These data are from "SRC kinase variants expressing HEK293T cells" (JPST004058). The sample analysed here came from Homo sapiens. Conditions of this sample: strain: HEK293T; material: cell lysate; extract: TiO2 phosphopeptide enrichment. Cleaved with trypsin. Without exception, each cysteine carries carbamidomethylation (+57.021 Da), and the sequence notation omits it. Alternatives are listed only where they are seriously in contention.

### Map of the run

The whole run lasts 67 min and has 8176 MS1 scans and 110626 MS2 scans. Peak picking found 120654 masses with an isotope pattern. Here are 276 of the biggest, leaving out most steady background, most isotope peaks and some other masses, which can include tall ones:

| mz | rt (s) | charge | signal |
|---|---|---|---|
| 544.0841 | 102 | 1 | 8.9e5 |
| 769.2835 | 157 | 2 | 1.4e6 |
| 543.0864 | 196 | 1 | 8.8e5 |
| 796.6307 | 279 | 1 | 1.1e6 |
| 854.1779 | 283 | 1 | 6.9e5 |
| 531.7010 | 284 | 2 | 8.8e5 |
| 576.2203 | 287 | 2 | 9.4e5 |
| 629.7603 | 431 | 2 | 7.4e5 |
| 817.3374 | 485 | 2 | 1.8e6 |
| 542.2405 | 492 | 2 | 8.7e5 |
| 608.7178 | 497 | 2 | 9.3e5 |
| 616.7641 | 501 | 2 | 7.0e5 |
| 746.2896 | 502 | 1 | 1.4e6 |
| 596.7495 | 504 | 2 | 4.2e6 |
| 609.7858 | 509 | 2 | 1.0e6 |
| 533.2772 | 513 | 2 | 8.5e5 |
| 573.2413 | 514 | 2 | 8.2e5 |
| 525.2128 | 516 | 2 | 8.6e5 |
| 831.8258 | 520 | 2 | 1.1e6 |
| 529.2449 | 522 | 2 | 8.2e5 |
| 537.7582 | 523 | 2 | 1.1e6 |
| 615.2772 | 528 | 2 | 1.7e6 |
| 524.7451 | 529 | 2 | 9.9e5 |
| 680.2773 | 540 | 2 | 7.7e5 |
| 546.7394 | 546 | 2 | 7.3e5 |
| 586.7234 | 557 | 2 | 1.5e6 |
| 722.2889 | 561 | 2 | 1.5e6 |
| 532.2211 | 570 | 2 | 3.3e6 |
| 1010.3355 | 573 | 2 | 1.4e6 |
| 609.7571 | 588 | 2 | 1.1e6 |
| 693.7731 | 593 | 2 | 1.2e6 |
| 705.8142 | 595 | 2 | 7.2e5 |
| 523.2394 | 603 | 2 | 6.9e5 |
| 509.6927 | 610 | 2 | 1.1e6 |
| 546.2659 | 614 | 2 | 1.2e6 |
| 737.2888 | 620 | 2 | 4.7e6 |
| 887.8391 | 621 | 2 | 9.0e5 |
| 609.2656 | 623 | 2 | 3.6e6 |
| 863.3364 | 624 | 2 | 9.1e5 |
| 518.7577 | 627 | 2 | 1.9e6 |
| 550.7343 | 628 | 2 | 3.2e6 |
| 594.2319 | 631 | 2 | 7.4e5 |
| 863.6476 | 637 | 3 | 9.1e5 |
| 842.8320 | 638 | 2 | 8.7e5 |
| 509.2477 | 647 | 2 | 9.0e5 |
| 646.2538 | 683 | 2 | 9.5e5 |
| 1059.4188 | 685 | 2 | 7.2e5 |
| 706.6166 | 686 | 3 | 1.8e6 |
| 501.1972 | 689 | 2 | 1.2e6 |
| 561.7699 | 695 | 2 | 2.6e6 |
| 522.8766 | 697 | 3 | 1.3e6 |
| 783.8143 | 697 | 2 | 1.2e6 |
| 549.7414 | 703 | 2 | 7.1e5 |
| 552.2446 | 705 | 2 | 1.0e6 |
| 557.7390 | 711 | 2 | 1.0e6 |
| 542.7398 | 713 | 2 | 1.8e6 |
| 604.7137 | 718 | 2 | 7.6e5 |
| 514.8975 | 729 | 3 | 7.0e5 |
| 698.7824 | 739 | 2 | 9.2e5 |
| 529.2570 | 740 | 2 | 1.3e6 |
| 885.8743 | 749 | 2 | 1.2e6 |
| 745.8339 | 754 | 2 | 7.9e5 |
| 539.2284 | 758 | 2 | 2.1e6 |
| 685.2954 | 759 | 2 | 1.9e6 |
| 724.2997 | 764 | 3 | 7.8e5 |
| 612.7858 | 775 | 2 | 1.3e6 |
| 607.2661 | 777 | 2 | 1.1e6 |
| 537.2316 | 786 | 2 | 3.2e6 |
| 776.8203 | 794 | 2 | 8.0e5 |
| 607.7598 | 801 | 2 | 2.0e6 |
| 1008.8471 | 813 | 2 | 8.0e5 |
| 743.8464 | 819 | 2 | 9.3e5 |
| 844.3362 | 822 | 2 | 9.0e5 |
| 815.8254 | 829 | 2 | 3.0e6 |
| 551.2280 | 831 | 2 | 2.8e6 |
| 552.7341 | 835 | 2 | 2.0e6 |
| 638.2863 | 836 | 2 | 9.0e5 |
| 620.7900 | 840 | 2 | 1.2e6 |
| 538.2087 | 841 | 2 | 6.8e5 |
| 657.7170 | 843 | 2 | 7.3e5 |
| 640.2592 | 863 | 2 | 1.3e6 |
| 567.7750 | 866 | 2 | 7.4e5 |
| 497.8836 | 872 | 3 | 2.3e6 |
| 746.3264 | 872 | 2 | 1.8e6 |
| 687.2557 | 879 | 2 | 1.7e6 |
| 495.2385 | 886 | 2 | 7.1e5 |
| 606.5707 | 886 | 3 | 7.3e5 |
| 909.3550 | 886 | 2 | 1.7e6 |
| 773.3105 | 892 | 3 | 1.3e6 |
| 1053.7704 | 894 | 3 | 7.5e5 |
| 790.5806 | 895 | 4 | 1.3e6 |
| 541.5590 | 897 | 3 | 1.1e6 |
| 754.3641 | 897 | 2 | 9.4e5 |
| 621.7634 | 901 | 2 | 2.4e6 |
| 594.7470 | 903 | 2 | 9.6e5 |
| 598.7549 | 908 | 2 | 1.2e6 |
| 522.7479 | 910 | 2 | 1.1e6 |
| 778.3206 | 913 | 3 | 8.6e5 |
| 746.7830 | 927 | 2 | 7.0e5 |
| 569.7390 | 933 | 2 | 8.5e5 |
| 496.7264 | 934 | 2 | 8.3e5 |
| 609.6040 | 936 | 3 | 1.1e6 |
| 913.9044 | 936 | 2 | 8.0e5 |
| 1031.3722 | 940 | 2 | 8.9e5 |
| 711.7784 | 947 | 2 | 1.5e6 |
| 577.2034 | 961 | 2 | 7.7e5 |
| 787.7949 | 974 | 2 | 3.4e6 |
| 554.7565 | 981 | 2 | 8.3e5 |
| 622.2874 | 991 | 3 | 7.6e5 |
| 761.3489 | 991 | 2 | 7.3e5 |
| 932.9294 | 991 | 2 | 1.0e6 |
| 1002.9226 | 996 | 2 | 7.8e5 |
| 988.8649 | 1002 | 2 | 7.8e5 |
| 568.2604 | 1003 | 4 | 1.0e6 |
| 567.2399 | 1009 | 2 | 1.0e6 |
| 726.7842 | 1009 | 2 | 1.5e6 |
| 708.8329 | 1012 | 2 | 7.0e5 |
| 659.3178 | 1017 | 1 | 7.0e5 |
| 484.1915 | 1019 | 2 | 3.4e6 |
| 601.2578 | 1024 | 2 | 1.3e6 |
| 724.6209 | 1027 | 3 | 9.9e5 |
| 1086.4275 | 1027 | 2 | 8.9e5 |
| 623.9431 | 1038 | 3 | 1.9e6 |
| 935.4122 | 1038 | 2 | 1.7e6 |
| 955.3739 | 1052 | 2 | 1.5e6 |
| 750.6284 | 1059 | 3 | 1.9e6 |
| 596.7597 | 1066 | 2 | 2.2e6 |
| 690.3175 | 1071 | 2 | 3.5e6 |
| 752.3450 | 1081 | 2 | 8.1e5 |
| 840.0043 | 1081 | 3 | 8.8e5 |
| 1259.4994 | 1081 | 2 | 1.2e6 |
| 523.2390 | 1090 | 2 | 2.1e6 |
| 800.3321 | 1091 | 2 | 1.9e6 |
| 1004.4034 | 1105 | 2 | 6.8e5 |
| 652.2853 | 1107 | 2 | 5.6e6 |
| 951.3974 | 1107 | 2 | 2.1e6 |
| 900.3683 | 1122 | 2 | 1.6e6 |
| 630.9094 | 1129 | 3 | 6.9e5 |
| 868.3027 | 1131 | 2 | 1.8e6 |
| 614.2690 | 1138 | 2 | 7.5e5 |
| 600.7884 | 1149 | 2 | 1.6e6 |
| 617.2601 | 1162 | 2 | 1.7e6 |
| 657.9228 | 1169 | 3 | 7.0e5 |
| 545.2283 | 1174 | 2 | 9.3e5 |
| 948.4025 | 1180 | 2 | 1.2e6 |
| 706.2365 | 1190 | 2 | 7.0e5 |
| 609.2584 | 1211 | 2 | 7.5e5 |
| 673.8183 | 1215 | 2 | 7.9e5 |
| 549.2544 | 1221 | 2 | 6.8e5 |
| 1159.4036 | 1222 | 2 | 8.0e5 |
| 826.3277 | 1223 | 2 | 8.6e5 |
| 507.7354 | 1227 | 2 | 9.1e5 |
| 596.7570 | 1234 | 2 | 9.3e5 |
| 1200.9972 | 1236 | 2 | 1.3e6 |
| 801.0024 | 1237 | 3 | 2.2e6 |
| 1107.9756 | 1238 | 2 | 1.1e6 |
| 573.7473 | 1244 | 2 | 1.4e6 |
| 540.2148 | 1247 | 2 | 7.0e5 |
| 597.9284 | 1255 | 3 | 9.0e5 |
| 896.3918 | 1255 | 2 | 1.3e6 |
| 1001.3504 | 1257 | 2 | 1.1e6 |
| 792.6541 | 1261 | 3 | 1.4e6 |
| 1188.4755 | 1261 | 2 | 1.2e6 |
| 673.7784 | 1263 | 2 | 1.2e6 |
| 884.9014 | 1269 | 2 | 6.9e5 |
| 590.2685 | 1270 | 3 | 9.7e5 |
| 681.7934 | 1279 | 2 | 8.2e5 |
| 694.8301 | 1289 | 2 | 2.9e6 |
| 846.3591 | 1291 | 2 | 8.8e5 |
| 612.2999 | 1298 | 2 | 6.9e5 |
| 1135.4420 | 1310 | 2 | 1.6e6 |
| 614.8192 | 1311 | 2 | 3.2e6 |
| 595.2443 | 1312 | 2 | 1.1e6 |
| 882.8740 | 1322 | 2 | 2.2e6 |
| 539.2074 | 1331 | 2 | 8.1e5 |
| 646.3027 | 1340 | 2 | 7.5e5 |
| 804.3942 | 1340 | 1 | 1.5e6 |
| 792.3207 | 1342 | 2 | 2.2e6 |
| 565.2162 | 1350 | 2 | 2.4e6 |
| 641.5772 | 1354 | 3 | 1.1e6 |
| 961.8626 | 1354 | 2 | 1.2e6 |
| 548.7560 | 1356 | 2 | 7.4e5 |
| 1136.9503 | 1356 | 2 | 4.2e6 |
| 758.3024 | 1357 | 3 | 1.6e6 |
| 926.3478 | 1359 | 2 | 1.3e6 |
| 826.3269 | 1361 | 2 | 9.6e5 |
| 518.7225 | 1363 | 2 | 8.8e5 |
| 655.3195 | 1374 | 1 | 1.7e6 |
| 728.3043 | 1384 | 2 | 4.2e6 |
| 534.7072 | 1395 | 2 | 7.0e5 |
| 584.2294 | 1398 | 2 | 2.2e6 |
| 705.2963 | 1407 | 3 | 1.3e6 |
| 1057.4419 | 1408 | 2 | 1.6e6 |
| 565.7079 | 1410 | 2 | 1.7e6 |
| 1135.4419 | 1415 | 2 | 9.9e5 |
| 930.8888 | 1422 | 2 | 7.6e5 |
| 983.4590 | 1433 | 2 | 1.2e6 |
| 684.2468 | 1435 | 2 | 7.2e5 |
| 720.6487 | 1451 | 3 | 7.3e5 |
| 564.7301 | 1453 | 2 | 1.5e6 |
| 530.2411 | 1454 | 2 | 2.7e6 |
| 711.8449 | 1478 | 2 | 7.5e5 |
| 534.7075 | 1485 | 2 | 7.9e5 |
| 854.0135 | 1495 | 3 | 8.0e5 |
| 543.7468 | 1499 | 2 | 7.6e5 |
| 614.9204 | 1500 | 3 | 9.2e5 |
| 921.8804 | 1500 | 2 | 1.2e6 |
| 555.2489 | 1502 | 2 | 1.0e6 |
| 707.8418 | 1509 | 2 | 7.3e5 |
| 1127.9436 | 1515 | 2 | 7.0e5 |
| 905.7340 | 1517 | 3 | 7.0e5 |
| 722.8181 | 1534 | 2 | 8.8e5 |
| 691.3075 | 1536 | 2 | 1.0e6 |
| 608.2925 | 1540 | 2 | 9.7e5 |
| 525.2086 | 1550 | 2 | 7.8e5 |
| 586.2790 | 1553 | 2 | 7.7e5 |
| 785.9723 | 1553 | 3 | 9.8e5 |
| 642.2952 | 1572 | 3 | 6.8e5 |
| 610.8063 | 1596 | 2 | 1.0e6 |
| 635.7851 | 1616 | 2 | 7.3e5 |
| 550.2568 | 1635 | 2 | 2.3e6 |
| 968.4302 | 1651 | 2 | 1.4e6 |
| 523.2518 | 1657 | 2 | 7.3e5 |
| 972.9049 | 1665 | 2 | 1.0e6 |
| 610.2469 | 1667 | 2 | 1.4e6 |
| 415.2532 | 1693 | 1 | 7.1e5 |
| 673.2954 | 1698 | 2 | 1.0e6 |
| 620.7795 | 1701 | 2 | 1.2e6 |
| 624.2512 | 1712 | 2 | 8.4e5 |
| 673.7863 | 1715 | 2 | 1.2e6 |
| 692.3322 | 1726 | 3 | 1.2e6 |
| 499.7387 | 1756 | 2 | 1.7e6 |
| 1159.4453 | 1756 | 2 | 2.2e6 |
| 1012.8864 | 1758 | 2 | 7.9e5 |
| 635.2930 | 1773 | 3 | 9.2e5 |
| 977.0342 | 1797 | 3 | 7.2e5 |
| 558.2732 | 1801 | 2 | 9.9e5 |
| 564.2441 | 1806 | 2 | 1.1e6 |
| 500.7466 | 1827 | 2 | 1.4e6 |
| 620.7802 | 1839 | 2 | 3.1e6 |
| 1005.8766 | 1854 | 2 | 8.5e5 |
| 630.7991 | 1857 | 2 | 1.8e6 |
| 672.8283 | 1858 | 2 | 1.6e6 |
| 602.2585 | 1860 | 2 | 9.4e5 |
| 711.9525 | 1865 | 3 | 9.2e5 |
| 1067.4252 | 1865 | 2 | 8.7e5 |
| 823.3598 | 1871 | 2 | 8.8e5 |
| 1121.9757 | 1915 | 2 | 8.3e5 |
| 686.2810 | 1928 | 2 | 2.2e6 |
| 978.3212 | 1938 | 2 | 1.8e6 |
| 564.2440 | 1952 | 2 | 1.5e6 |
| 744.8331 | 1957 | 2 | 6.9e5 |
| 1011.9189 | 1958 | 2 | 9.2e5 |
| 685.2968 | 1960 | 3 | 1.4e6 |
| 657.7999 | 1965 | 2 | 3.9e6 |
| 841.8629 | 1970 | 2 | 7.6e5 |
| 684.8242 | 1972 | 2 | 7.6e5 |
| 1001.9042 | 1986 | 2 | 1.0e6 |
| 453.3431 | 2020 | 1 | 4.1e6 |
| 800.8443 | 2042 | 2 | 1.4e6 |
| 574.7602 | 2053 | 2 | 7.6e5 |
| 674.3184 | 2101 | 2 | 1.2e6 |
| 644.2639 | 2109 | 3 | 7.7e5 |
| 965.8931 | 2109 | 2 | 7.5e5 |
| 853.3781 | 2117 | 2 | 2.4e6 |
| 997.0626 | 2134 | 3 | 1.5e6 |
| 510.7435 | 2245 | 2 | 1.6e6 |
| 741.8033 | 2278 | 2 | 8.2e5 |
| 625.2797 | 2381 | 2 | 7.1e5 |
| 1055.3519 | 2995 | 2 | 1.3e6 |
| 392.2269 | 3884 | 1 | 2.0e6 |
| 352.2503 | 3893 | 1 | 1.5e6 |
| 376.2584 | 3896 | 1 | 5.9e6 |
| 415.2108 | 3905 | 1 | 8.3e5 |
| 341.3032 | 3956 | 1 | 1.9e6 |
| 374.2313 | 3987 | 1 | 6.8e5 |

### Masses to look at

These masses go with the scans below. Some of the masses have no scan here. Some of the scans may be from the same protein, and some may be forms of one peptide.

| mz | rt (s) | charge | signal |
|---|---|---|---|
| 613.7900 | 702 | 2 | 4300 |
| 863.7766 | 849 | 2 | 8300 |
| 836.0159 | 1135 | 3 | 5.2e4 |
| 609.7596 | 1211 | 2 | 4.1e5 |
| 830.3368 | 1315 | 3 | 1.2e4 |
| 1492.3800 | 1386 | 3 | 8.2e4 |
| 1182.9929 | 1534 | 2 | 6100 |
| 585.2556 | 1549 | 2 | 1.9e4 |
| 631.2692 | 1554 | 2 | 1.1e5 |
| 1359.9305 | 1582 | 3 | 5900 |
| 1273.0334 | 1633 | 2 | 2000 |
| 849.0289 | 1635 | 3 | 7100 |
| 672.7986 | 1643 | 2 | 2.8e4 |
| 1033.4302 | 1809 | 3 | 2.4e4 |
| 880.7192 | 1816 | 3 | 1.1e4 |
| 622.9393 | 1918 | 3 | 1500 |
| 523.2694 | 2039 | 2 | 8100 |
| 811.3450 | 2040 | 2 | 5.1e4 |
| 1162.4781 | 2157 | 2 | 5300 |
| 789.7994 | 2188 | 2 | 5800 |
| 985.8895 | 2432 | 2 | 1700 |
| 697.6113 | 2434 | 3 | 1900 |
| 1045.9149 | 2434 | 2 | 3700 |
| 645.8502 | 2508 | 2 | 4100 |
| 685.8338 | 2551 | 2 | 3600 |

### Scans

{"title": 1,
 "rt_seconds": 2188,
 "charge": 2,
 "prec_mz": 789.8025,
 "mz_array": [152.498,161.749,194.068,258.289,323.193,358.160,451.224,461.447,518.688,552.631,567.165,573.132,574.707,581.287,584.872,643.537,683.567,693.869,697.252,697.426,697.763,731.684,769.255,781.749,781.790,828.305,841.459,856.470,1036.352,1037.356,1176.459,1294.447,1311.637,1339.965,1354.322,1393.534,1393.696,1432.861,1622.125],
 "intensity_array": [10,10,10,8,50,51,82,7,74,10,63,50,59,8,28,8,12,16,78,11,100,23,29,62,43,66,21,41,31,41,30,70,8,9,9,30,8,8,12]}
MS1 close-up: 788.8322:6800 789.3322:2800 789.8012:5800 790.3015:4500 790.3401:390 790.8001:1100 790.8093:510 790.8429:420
What it could be:
* NAVEEY(ph)VY(ph)EFR, leaning, 75%
Fragment assignments:
m/z 358.160: int(VEE)
m/z 451.224: y3
m/z 518.688: y6++
m/z 697.252: y9++
m/z 769.255: b6-NH3
m/z 1036.352: y6
m/z 1294.447: y8
m/z 1393.534: y9

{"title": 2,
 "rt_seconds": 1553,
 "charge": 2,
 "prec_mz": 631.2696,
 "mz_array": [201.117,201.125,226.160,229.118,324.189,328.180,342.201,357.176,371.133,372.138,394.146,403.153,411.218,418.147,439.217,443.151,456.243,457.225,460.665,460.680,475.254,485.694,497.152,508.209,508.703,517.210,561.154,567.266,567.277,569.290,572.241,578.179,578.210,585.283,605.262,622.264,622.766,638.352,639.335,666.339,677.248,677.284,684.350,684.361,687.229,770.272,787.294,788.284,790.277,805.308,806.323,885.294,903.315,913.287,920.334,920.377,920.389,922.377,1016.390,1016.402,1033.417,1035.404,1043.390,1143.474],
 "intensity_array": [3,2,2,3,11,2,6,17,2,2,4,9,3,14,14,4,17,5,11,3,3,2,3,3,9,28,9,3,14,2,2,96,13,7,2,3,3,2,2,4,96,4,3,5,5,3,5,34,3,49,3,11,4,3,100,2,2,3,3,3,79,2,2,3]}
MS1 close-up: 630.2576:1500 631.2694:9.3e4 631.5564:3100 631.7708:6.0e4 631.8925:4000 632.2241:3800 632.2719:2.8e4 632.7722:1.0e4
What it could be:
* EVLDQVCY(ph)R, confident, 99%
Fragment assignments:
m/z 201.125: a2
m/z 229.118: b2
m/z 324.189: b3-H2O
m/z 342.201: b3
m/z 357.176: int(LDQ)
m/z 403.153: y5++
m/z 418.147: y2
m/z 439.217: b4-H2O
m/z 456.243: int(VLDQ)
m/z 457.225: b4
m/z 460.665: y6++
m/z 508.209: y7-H2O++
m/z 508.703: y7-NH3++
m/z 517.210: y7++
m/z 561.154: y3-NH3
m/z 567.277: b5-H2O
m/z 578.179: y3
m/z 585.283: b5
m/z 622.264: precursor-H2O++
m/z 622.766: precursor-NH3++
m/z 666.339: b6-H2O
m/z 677.248: y4
m/z 684.361: b6
m/z 788.284: y5-NH3
m/z 805.308: y5
m/z 903.315: y6-NH3
m/z 920.334: y6
m/z 1016.390: y7-NH3
m/z 1033.417: y7

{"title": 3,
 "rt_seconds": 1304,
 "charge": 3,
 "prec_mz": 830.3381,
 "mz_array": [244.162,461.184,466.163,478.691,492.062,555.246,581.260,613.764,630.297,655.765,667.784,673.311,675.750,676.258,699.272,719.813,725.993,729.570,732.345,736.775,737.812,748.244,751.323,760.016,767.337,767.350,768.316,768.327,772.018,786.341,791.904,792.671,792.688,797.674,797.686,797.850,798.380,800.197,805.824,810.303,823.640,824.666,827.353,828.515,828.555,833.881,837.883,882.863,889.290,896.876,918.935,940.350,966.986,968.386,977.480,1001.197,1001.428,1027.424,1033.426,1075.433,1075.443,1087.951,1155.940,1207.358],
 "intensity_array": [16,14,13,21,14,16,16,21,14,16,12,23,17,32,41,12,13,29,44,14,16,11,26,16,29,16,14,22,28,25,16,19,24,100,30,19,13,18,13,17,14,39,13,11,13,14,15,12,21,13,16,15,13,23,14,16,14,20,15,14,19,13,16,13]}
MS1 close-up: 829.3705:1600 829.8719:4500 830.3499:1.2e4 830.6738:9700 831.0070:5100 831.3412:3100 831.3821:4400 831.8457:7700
What it could be:
* (pyro)-QESCS(ph)PHHPQVLAQQGSGSS(ph)PK, tentative, 40%
* (pyro)-QESCS(ph)PHHPQVLAQQGSGS(ph)SPK, doubtful, 10%
* (pyro)-QESCS(ph)PHHPQVLAQQGS(ph)GSSPK, doubtful, 10%
Fragment assignments for the leading candidate:
m/z 244.162: y2
m/z 675.750: b11++
m/z 699.272: y7
m/z 732.345: y14++
m/z 797.674: precursor-H3PO4+++
m/z 810.303: y8-NH3
m/z 824.666: precursor-NH3+++
m/z 1001.428: y18++

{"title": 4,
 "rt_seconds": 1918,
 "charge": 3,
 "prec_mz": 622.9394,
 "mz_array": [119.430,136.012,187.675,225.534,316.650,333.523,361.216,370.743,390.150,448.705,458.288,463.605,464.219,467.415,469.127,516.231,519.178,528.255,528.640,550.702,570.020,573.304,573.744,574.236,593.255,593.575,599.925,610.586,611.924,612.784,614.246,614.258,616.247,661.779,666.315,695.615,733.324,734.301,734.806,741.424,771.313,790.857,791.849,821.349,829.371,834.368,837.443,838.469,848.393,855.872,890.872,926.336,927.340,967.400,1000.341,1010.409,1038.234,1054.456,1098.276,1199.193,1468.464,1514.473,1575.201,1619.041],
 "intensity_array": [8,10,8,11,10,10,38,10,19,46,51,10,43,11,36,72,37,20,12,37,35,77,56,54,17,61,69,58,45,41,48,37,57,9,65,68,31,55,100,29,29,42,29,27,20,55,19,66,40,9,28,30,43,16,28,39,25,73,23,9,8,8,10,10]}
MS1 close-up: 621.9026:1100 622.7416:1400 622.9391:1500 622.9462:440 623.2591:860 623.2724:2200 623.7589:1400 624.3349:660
What it could be:
* AQSIY(ph)GIPHSTLEY(ph)K, confident, 99%
Fragment assignments:
m/z 390.150: y2
m/z 519.178: y3
m/z 612.784: y10++
m/z 614.258: y4-H2O
m/z 666.315: b12-NH3++
m/z 733.324: y5
m/z 734.301: y11++
m/z 790.857: y12++
m/z 834.368: y13++
m/z 1054.456: y8

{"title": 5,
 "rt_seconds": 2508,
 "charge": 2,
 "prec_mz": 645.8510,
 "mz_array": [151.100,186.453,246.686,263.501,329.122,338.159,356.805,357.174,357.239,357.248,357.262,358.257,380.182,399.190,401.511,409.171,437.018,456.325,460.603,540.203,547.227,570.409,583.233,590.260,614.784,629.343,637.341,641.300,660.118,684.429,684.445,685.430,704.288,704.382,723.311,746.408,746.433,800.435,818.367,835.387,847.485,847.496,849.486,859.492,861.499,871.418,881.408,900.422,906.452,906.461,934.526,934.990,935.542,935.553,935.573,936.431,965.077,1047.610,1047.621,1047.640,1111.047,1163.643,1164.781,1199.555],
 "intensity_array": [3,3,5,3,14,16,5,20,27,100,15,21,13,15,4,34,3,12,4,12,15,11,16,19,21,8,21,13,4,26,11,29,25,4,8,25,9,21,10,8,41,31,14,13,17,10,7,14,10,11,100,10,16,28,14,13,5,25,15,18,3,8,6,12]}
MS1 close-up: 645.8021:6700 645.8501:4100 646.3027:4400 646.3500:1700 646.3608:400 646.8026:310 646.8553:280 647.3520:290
What it could be:
* ENLSYDLVPLK, confident, 99%
Fragment assignments:
m/z 357.174: b3
m/z 357.248: y3
m/z 456.325: y4
m/z 637.341: precursor-NH3++
m/z 684.429: y6
m/z 704.288: b6-H2O
m/z 818.367: b7-NH3
m/z 835.387: b7
m/z 847.496: y7
m/z 934.526: y8
m/z 1047.610: y9

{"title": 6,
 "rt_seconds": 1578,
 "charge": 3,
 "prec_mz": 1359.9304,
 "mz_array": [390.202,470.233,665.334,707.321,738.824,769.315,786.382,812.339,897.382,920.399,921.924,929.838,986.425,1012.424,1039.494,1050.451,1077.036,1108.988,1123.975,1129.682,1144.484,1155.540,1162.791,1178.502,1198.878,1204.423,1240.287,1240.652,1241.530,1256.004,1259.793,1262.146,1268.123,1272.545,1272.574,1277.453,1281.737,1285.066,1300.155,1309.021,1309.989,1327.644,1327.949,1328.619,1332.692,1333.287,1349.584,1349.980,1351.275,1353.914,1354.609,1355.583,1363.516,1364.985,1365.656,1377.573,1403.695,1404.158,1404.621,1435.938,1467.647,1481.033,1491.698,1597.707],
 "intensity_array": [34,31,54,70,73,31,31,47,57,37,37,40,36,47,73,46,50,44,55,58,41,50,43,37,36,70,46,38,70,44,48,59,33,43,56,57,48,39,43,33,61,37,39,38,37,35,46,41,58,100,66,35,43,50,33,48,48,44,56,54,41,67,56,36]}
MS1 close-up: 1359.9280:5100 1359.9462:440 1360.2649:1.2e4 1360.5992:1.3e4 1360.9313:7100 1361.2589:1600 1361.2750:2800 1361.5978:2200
What it could be:
* NVQQDNSEAGTQPQVQTDAQQTSQS(ph)PPSPELTSEENK, tentative, 45%
* NVQQDNSEAGTQPQVQTDAQQTS(ph)QSPPSPELTSEENK, doubtful, 10%
Fragment assignments for the leading candidate:
m/z 390.202: y3
m/z 470.233: b4
m/z 707.321: y6
m/z 738.824: y13-H2O++
m/z 769.315: b7-NH3
m/z 897.382: b8-H2O
m/z 986.425: b9
m/z 1144.484: b11
m/z 1241.530: y22++
m/z 1272.545: b12
m/z 1327.644: y12
m/z 1353.914: precursor-H2O+++
m/z 1354.609: y25-H3PO4++
m/z 1467.647: y26++

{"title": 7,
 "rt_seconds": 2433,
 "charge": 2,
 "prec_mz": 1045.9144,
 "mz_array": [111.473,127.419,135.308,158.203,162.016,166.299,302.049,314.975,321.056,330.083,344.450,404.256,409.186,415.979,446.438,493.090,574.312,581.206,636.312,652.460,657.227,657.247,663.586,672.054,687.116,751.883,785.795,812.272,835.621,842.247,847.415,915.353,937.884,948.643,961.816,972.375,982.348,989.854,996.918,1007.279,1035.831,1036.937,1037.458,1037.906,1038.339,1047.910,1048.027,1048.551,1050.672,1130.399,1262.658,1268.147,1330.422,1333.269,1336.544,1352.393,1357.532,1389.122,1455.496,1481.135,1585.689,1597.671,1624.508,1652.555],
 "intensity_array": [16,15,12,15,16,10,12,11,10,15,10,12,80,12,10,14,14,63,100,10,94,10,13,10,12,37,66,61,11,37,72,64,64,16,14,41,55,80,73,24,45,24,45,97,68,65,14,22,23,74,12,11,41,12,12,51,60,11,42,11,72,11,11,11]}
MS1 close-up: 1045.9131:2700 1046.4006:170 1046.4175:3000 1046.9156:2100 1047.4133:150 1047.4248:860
What it could be:
* FNFLNPNDPY(ph)HAYY(ph)R, tentative, 60%
* FNFLNPNDPY(ph)HAY(ph)YR, doubtful, 25%
Fragment assignments for the leading candidate:
m/z 409.186: b3
m/z 581.206: y3
m/z 636.312: b5
m/z 847.415: b7
m/z 915.353: y13++
m/z 972.375: y14++
m/z 996.918: precursor-H3PO4++
m/z 1455.496: y10

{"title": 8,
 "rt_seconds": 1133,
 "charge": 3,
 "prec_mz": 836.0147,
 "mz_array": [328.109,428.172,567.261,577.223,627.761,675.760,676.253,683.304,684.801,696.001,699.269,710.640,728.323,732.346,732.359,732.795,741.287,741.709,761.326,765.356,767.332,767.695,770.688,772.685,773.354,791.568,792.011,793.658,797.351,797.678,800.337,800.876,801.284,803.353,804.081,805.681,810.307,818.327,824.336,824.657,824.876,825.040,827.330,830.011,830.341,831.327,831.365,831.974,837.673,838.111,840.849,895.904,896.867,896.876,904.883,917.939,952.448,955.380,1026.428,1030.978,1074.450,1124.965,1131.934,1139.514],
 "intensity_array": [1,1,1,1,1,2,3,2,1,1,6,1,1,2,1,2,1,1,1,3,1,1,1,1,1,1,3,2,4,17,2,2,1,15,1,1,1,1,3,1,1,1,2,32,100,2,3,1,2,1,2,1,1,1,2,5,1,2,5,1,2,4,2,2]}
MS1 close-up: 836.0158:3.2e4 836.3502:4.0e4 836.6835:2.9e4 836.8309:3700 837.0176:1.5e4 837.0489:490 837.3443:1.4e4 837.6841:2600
What it could be:
* QESCS(ph)PHHPQVLAQQGSGSS(ph)PK, leaning, 65%
* QESCS(ph)PHHPQVLAQQGSGS(ph)SPK, doubtful, 15%
* QESCS(ph)PHHPQVLAQQGS(ph)GSSPK, doubtful, 15%
Fragment assignments for the leading candidate:
m/z 328.109: b3-NH3
m/z 675.760: b11-NH3++
m/z 699.269: y7
m/z 732.346: y14++
m/z 800.876: y15++
m/z 803.353: precursor-H3PO4+++
m/z 810.307: y8-NH3
m/z 827.330: y8
m/z 830.011: precursor-H2O+++
m/z 830.341: precursor-NH3+++
m/z 917.939: y17++
m/z 952.448: y18-H3PO4++
m/z 955.380: y9
m/z 1026.428: y10
m/z 1124.965: y20++
m/z 1131.934: b20++
m/z 1139.514: y11

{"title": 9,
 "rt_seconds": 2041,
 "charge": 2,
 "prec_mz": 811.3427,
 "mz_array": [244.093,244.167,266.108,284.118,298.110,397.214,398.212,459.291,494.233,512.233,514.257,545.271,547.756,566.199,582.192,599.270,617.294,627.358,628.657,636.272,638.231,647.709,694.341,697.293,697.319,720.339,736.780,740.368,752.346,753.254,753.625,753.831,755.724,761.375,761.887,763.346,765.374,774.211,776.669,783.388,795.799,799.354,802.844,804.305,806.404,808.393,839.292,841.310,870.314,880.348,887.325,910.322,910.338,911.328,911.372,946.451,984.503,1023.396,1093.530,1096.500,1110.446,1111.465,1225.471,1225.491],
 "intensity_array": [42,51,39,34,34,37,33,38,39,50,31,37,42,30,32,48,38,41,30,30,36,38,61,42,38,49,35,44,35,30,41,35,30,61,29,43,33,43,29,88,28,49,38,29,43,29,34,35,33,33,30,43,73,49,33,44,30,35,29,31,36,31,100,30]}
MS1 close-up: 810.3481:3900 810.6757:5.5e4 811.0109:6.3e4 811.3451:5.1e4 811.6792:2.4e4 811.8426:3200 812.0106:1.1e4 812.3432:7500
What it could be:
* DPALDSLAY(ph)EYER, tentative, 50%
* DPALDSLAYEY(ph)ER, tentative, 50%
Fragment assignments for the leading candidate:
m/z 266.108: b3-H2O
m/z 397.214: b4
m/z 494.233: b5-H2O
m/z 512.233: b5
m/z 599.270: b6
m/z 694.341: b7-H2O
m/z 753.831: y12++
m/z 765.374: b8-H2O
m/z 783.388: b8
m/z 802.844: precursor-NH3++
m/z 839.292: y5
m/z 910.338: y6
m/z 1110.446: y8
m/z 1225.471: y9

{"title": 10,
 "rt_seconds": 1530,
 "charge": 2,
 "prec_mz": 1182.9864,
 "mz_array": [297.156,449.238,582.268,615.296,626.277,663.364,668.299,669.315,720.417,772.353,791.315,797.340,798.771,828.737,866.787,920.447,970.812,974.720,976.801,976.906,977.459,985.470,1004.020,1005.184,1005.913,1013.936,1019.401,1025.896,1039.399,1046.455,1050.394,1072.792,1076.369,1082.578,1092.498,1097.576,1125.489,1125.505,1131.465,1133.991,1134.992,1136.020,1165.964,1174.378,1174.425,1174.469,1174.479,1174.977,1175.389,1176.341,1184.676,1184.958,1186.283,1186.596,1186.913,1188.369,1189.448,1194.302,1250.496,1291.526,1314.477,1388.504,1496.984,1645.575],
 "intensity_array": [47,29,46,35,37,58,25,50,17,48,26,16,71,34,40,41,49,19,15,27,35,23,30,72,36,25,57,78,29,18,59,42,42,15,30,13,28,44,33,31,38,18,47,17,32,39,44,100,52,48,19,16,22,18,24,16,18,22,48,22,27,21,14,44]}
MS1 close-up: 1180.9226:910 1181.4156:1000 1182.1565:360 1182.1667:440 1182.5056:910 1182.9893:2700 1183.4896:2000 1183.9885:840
What it could be:
* NSIQNQES(ph)YEDGPCTITSNK, tentative, 50%
* NSIQNQESY(ph)EDGPCTITSNK, tentative, 40%
Fragment assignments for the leading candidate:
m/z 297.156: b3-H2O
m/z 449.238: y4
m/z 663.364: y6
m/z 668.299: b6-NH3
m/z 797.340: b7-NH3
m/z 920.447: y8
m/z 976.906: y17-H3PO4++
m/z 977.459: y9
m/z 1025.896: y17++
m/z 1046.455: b9-H3PO4
m/z 1092.498: y10
m/z 1133.991: precursor-H3PO4++
m/z 1174.469: precursor-NH3++
m/z 1174.977: precursor-NH3++ iso1
m/z 1388.504: b11

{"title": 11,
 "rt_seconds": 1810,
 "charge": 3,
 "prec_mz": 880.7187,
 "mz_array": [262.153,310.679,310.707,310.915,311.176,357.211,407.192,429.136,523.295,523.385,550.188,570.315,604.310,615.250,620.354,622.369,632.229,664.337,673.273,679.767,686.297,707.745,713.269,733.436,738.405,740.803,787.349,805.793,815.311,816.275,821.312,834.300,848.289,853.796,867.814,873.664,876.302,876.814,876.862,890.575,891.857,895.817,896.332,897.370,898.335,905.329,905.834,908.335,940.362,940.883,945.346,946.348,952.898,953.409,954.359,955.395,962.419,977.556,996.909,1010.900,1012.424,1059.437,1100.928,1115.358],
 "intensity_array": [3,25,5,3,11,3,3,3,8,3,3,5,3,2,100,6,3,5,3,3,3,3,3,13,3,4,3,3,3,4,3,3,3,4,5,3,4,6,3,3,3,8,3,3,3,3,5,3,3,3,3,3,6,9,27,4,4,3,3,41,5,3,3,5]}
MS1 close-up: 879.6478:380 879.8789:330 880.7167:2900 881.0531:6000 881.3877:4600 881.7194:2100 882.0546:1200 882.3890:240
What it could be:
* HAASY(ph)SSDSENQGSYSGVIPPPPGR, leaning, 80%
Fragment assignments:
m/z 262.153: y5++
m/z 310.679: y6++
m/z 357.211: int(SGVI)
m/z 407.192: int(YSGV)
m/z 523.295: y5
m/z 570.315: y11++
m/z 620.354: y6
m/z 707.745: b13++
m/z 733.436: y7
m/z 867.814: b16-NH3++
m/z 876.302: b16++
m/z 895.817: b17-H2O++
m/z 945.346: b18-H2O++
m/z 954.359: b18++
m/z 1010.900: b19++
m/z 1059.437: b20++
m/z 1115.358: b10

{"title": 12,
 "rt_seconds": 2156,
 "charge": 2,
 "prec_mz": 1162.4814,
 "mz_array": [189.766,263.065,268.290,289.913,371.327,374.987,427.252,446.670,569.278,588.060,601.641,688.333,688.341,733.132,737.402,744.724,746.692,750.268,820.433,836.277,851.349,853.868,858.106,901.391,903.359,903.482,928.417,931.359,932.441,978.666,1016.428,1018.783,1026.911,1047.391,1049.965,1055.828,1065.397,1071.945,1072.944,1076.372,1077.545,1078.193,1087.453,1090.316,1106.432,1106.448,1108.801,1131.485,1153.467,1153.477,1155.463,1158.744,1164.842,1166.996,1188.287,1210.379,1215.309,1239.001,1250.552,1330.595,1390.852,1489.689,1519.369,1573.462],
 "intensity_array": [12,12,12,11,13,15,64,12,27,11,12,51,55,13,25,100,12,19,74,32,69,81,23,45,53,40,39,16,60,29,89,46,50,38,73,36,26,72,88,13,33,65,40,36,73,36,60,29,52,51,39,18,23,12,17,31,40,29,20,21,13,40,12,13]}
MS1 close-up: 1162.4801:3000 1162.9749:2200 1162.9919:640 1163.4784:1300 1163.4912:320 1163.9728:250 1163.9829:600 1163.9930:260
What it could be:
* YEGSGEDGGAAAQSLY(ph)IANHAY, leaning, 65%
* YEGSGEDGGAAAQSLYIANHAY(ph), doubtful, 20%
Fragment assignments for the leading candidate:
m/z 688.341: y6
m/z 931.359: y7
m/z 1016.428: y20++
m/z 1047.391: b12-H2O
m/z 1065.397: b12
m/z 1071.945: b21++
m/z 1131.485: y9
m/z 1153.477: precursor-H2O++
m/z 1330.595: y11

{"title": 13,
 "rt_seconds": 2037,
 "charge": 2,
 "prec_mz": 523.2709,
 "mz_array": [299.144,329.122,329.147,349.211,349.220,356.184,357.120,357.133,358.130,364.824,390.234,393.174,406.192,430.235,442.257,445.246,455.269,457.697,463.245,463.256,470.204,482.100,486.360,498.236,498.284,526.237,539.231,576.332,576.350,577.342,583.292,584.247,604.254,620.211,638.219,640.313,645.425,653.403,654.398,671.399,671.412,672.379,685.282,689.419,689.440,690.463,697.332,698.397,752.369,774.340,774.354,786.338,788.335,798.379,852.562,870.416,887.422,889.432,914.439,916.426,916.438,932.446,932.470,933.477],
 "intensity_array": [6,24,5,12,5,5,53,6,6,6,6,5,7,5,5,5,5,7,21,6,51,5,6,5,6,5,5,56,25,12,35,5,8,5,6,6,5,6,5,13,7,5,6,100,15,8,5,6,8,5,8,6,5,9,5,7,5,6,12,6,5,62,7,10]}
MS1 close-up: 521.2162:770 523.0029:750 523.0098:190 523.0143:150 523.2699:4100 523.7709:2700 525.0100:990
What it could be:
* LY(ph)LLNTTK, confident, 99%
Fragment assignments:
m/z 329.122: a2
m/z 349.211: y3
m/z 357.120: b2
m/z 445.246: y4-H2O
m/z 463.256: y4
m/z 470.204: b3
m/z 576.332: y5
m/z 583.292: b4
m/z 584.247: int(Y(ph)LLN)
m/z 671.412: y6-H2O
m/z 689.419: y6
m/z 697.332: b5
m/z 798.379: b6
m/z 914.439: y7-H2O
m/z 932.446: y7

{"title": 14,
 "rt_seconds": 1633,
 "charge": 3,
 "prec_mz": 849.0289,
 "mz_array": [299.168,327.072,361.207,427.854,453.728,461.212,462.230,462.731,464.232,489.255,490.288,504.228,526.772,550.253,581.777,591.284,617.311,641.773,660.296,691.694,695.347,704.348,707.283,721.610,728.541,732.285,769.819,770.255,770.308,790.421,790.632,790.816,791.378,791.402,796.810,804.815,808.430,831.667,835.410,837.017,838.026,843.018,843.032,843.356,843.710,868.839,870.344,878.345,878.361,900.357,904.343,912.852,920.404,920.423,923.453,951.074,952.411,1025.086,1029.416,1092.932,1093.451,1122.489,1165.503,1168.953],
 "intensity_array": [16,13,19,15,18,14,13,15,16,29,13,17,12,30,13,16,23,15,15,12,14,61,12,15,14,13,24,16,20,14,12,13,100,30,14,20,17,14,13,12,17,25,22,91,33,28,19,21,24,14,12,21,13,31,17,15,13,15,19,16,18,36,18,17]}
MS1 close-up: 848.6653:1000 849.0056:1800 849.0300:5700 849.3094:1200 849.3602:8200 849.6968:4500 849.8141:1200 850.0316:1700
What it could be:
* QAATHVSLDQEY(ph)DSESSQQWR, fairly confident, 95%
Fragment assignments:
m/z 453.728: b9-NH3++
m/z 462.230: b9++
m/z 462.731: b9++ iso1
m/z 489.255: y3
m/z 504.228: y8++
m/z 581.777: b11-H2O++
m/z 591.284: b6-NH3
m/z 617.311: y4
m/z 695.347: b7
m/z 704.348: y5
m/z 769.819: b13++
m/z 790.421: b8-H2O
m/z 791.378: y6
m/z 791.402: b8-NH3
m/z 804.815: b14-NH3++
m/z 808.430: b8
m/z 843.018: precursor-H2O+++
m/z 843.356: precursor-NH3+++
m/z 868.839: b15-H2O++
m/z 912.852: b16-NH3++
m/z 920.423: y7
m/z 923.453: b9
m/z 1092.932: b19++
m/z 1122.489: y9

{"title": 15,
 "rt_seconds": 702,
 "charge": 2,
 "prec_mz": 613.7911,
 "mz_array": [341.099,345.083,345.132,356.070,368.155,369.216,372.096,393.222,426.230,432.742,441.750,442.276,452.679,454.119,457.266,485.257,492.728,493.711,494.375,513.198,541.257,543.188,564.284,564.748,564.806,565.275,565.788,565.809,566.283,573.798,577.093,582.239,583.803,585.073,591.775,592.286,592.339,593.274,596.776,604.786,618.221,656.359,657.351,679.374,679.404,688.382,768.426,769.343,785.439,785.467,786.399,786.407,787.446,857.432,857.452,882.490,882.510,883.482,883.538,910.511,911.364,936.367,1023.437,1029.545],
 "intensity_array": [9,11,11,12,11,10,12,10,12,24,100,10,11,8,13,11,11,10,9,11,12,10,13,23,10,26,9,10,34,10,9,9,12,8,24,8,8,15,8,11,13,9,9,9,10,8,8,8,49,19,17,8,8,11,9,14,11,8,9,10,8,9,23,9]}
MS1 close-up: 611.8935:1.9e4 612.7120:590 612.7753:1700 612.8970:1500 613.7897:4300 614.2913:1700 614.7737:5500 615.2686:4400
What it could be:
* Y(ph)TPPPHHIGK, leaning, 75%
* YT(ph)PPPHHIGK, doubtful, 10%
Fragment assignments for the leading candidate:
m/z 345.083: b2
m/z 393.222: y7++
m/z 441.750: y8++
m/z 485.257: int(PHHI)
m/z 566.283: int(PPPHH)
m/z 604.786: precursor-H2O++
m/z 618.221: b5-H2O
m/z 688.382: y6
m/z 785.439: y7
m/z 882.490: y8
m/z 1023.437: b8

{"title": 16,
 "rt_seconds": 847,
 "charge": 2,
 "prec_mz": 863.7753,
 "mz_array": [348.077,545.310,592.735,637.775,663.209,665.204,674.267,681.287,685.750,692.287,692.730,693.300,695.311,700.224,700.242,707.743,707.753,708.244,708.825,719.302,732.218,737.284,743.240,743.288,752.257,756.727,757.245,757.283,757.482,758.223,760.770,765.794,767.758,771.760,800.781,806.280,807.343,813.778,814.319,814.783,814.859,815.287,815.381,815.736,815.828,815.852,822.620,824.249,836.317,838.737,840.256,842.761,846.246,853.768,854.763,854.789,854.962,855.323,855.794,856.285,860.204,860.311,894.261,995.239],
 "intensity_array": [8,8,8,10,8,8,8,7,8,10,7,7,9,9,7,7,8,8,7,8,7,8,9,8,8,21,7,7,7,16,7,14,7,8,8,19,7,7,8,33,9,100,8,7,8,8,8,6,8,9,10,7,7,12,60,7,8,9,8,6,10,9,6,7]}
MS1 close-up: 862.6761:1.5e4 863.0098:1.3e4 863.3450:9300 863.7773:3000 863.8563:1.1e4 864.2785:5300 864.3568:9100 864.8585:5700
What it could be: no reliable match

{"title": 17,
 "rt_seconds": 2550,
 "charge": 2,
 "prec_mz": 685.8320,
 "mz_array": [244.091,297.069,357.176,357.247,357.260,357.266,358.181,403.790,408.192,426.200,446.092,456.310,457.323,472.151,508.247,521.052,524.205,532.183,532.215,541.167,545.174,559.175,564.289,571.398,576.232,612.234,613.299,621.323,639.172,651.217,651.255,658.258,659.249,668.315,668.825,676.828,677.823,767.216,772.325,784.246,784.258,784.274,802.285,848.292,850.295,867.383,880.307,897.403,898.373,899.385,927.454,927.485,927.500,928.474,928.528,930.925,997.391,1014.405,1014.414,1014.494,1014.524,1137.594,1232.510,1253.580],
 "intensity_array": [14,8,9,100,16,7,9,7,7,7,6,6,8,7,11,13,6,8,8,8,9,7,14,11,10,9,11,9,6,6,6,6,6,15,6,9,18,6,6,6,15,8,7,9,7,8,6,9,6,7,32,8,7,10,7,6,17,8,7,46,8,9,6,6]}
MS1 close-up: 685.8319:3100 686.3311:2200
Relative to scan 5, this peptide measures about 79.96 Da heavier. The peaks in common include scan 5's b3 and y3. Moved by the same mass: that scan's y7 to 927.454, y8 to 1014.494.
What it could be:
* ENLSY(ph)DLVPLK, confident, 99%
Fragment assignments:
m/z 244.091: b2
m/z 357.176: b3
m/z 357.247: y3
m/z 426.200: b4-H2O
m/z 446.092: int(SY(ph)D)
m/z 559.175: int(LSY(ph)D)
m/z 564.289: y9++
m/z 676.828: precursor-H2O++
m/z 784.258: b6-H2O
m/z 927.454: y7
m/z 997.391: b8-NH3
m/z 1014.414: b8
m/z 1014.494: y8

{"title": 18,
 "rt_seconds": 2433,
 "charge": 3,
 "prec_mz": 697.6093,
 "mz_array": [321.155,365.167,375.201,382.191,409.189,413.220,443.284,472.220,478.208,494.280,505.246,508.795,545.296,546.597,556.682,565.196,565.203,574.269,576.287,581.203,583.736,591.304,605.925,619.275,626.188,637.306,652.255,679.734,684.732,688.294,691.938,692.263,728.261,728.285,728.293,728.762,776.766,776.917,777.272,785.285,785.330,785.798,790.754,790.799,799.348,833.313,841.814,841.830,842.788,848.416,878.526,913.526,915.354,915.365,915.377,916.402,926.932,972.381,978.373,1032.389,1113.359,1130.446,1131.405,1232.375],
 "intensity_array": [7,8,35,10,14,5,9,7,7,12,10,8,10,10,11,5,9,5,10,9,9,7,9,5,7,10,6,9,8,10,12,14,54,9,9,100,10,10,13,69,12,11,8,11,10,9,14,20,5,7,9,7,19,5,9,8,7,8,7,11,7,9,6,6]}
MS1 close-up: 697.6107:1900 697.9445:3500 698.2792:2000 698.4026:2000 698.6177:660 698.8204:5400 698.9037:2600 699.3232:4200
What it could be:
* FNFLNPNDPY(ph)HAY(ph)YR, leaning, 75%
* FNFLNPNDPY(ph)HAYY(ph)R, doubtful, 25%
Fragment assignments for the leading candidate:
m/z 321.155: y2-NH3
m/z 375.201: int(NFL)
m/z 409.189: b3
m/z 505.246: b4-NH3
m/z 556.682: y7-NH3++
m/z 565.196: y7++
m/z 581.203: y3
m/z 652.255: y4
m/z 679.734: y9++
m/z 691.938: precursor-NH3+++
m/z 728.261: y10++
m/z 776.766: y11-NH3++
m/z 777.272: y11-NH3++ iso1
m/z 785.285: y11++
m/z 833.313: y12-NH3++
m/z 841.830: y12++
m/z 915.354: y13++
m/z 972.381: y14++

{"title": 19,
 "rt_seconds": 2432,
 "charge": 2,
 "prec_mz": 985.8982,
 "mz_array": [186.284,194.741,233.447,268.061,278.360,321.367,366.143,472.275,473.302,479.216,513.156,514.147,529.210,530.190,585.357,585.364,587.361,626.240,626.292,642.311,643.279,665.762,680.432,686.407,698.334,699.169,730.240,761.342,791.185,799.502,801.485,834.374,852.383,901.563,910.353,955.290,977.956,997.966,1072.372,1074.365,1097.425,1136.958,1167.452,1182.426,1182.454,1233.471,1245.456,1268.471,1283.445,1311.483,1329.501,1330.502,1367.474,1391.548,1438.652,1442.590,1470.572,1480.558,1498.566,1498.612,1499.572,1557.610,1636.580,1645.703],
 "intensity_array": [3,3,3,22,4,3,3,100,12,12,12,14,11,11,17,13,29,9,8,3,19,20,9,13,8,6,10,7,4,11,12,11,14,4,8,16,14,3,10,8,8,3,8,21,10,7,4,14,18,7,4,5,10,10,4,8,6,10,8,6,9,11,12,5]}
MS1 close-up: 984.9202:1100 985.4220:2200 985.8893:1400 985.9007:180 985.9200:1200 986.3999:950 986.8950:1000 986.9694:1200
What it could be:
* YYSDLFSY(ph)CDIESTK, fairly confident, 85%
Fragment assignments:
m/z 834.374: y7-H2O
m/z 852.383: y7
m/z 1182.426: y9
m/z 1311.483: y10-H2O
m/z 1329.501: y10
m/z 1330.502: y10 iso1
m/z 1442.590: y11
m/z 1557.610: y12
m/z 1636.580: b12

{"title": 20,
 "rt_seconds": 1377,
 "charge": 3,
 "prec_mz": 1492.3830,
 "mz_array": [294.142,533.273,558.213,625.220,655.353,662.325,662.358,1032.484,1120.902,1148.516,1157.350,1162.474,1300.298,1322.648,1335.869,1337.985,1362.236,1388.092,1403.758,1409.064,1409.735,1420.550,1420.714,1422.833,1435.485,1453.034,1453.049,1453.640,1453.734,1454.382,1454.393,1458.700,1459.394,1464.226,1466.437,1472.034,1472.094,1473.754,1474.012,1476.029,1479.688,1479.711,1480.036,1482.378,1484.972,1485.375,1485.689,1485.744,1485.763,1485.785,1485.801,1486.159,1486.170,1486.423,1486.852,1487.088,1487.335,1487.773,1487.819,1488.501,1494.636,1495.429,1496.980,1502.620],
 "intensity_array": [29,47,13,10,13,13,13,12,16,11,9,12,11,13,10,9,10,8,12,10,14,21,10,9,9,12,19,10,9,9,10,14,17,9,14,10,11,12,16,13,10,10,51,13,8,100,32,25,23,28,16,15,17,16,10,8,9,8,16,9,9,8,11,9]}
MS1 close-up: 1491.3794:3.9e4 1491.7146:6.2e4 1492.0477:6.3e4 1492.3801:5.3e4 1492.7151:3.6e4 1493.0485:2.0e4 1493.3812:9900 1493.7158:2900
What it could be: not identified

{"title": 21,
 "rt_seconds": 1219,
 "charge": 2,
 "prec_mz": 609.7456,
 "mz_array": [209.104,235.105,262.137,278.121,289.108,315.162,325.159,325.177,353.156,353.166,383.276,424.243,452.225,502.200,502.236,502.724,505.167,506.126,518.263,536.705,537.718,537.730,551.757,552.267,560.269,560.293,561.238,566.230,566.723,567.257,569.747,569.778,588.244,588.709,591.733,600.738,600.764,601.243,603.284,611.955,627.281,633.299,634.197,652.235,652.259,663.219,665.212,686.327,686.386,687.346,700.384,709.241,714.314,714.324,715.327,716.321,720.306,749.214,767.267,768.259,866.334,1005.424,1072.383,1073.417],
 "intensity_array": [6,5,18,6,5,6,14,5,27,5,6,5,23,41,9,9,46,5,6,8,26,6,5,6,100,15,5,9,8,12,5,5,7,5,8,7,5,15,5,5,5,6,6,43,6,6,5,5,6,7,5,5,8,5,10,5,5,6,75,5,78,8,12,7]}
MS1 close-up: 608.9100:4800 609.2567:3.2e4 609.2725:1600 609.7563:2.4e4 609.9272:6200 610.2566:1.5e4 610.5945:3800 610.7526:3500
What it could be:
* SGAHVDFY(ph)DK, confident, 99%
Fragment assignments:
m/z 209.104: int(AH)
m/z 262.137: y2
m/z 325.159: a4
m/z 353.156: b4
m/z 452.225: b5
m/z 502.200: y7++
m/z 505.167: y3
m/z 537.718: y8++
m/z 566.230: y9++
m/z 567.257: b6
m/z 600.738: precursor-H2O++
m/z 601.243: precursor-NH3++
m/z 652.235: y4
m/z 686.327: a7
m/z 714.324: b7
m/z 767.267: y5
m/z 866.334: y6
m/z 1072.383: b9

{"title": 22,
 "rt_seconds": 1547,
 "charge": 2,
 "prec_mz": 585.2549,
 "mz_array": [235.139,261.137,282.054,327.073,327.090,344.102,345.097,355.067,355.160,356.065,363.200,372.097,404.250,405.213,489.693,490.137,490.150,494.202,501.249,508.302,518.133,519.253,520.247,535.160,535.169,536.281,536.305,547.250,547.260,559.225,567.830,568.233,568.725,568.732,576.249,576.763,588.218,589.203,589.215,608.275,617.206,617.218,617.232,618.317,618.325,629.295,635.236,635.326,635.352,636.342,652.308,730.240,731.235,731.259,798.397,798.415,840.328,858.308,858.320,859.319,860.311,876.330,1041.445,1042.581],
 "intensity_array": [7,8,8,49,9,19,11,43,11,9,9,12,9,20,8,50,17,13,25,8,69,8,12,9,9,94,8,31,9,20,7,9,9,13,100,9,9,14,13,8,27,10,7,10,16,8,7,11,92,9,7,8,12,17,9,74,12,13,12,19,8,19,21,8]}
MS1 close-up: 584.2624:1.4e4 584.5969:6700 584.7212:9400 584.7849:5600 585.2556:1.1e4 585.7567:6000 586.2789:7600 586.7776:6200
What it could be:
* QY(ph)YVNQFK, confident, 99%
Fragment assignments:
m/z 344.102: a2
m/z 355.067: b2-NH3
m/z 372.097: b2
m/z 405.213: y3-NH3
m/z 518.133: b3-NH3
m/z 519.253: y4-NH3
m/z 535.160: b3
m/z 536.281: y4
m/z 576.249: precursor-H2O++
m/z 617.206: b4-NH3
m/z 618.325: y5-NH3
m/z 635.352: y5
m/z 798.415: y6
m/z 858.320: b6-H2O
m/z 876.330: b6
m/z 1041.445: y7

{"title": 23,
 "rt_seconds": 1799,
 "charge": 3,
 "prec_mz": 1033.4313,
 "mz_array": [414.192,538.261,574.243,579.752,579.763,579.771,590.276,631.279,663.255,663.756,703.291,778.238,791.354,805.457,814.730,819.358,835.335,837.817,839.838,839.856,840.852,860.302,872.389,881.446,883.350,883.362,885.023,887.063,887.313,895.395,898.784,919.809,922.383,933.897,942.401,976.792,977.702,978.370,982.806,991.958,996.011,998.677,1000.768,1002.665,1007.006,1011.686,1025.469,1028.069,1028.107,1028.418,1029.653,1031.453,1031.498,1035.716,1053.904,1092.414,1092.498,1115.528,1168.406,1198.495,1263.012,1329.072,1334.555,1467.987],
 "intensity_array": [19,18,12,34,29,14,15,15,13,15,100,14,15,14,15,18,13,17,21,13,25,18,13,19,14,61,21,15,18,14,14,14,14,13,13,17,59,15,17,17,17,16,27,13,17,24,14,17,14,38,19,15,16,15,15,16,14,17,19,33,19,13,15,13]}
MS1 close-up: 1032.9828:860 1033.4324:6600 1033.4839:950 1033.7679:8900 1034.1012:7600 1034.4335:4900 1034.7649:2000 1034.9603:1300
What it could be:
* TSADAQEPAS(ph)PVVSPQQS(ph)PPTS(ph)PHTWR, doubtful, 30%
* TSADAQEPASPVVS(ph)PQQS(ph)PPTS(ph)PHTWR, doubtful, 10%
Fragment assignments for the leading candidate:
m/z 574.243: b6
m/z 579.763: y9++
m/z 663.255: y10++
m/z 663.756: y10++ iso1
m/z 703.291: b7
m/z 839.838: y13++
m/z 883.362: y14++
m/z 1000.768: precursor-H3PO4+++
m/z 1198.495: y20++
m/z 1263.012: y21++

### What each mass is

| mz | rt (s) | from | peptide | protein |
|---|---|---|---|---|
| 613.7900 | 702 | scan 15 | Y(ph)TPPPHHIGK (site uncertain) | NDUFS5 |
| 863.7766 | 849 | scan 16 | unlabelled | - |
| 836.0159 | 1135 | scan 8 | QESCS(ph)PHHPQVLAQQGSGSS(ph)PK (site uncertain) | ZNF687 |
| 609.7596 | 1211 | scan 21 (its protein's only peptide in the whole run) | SGAHVDFY(ph)DK | SPR (rests on one peptide) |
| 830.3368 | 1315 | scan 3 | (pyro)-QESCS(ph)PHHPQVLAQQGSGSS(ph)PK (only a guess) | ZNF687, if the peptide is right |
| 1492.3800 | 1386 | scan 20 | unlabelled | - |
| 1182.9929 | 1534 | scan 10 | NSIQNQES(ph)YEDGPCTITSNK (site uncertain) | TRAPPC8 |
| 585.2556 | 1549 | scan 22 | QY(ph)YVNQFK | REPS1 |
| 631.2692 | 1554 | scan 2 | EVLDQVCY(ph)R | SF3A1 |
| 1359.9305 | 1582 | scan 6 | NVQQDNSEAGTQPQVQTDAQQTSQS(ph)PPSPELTSEENK (only a guess) | HSPH1, if the peptide is right |
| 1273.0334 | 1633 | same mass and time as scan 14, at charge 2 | QAATHVSLDQEY(ph)DSESSQQWR | TRAPPC8 |
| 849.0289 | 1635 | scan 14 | QAATHVSLDQEY(ph)DSESSQQWR | TRAPPC8 |
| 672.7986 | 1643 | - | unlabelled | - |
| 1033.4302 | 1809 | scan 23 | TSADAQEPAS(ph)PVVSPQQS(ph)PPTS(ph)PHTWR (only a guess) | REPS1, if the peptide is right |
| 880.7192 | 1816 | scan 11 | HAASY(ph)SSDSENQGSYSGVIPPPPGR (uncertain) | REPS1, if the peptide is right |
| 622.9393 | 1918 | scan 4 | AQSIY(ph)GIPHSTLEY(ph)K | LCOR |
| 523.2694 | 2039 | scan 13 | LY(ph)LLNTTK | MLH1 |
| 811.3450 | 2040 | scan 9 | DPALDSLAY(ph)EYER (site uncertain) | TRADD |
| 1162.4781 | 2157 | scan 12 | YEGSGEDGGAAAQSLY(ph)IANHAY (site uncertain) | ALDOC |
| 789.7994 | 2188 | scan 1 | NAVEEY(ph)VY(ph)EFR (uncertain) | HSPH1, if the peptide is right |
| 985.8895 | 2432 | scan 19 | YYSDLFSY(ph)CDIESTK | REPS1 |
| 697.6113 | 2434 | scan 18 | FNFLNPNDPY(ph)HAY(ph)YR (site uncertain) | SF3A1 |
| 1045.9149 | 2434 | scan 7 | FNFLNPNDPY(ph)HAYY(ph)R (site uncertain) | SF3A1 |
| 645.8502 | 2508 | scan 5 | ENLSYDLVPLK | HSPH1 |
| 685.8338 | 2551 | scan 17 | ENLSY(ph)DLVPLK | HSPH1 |

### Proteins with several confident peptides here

- Scans 2, 7 and 18: 2 peptides of Splicing factor 3A subunit 1 (SF3A1, Q15459). These scans cover residues 81-95 and 238-246 of its 793 residues.
- Scans 10 and 14: 2 peptides of Trafficking protein particle complex subunit 8 (TRAPPC8, Q9Y2L5). These scans cover residues 252-271 and 691-711 of its 1435 residues.
- Scans 19 and 22: 2 peptides of RalBP1-associated Eps domain-containing protein 1 (REPS1, Q96D71). These scans cover residues 13-27 and 287-294 of its 796 residues. Scans 11 and 23 may belong here too.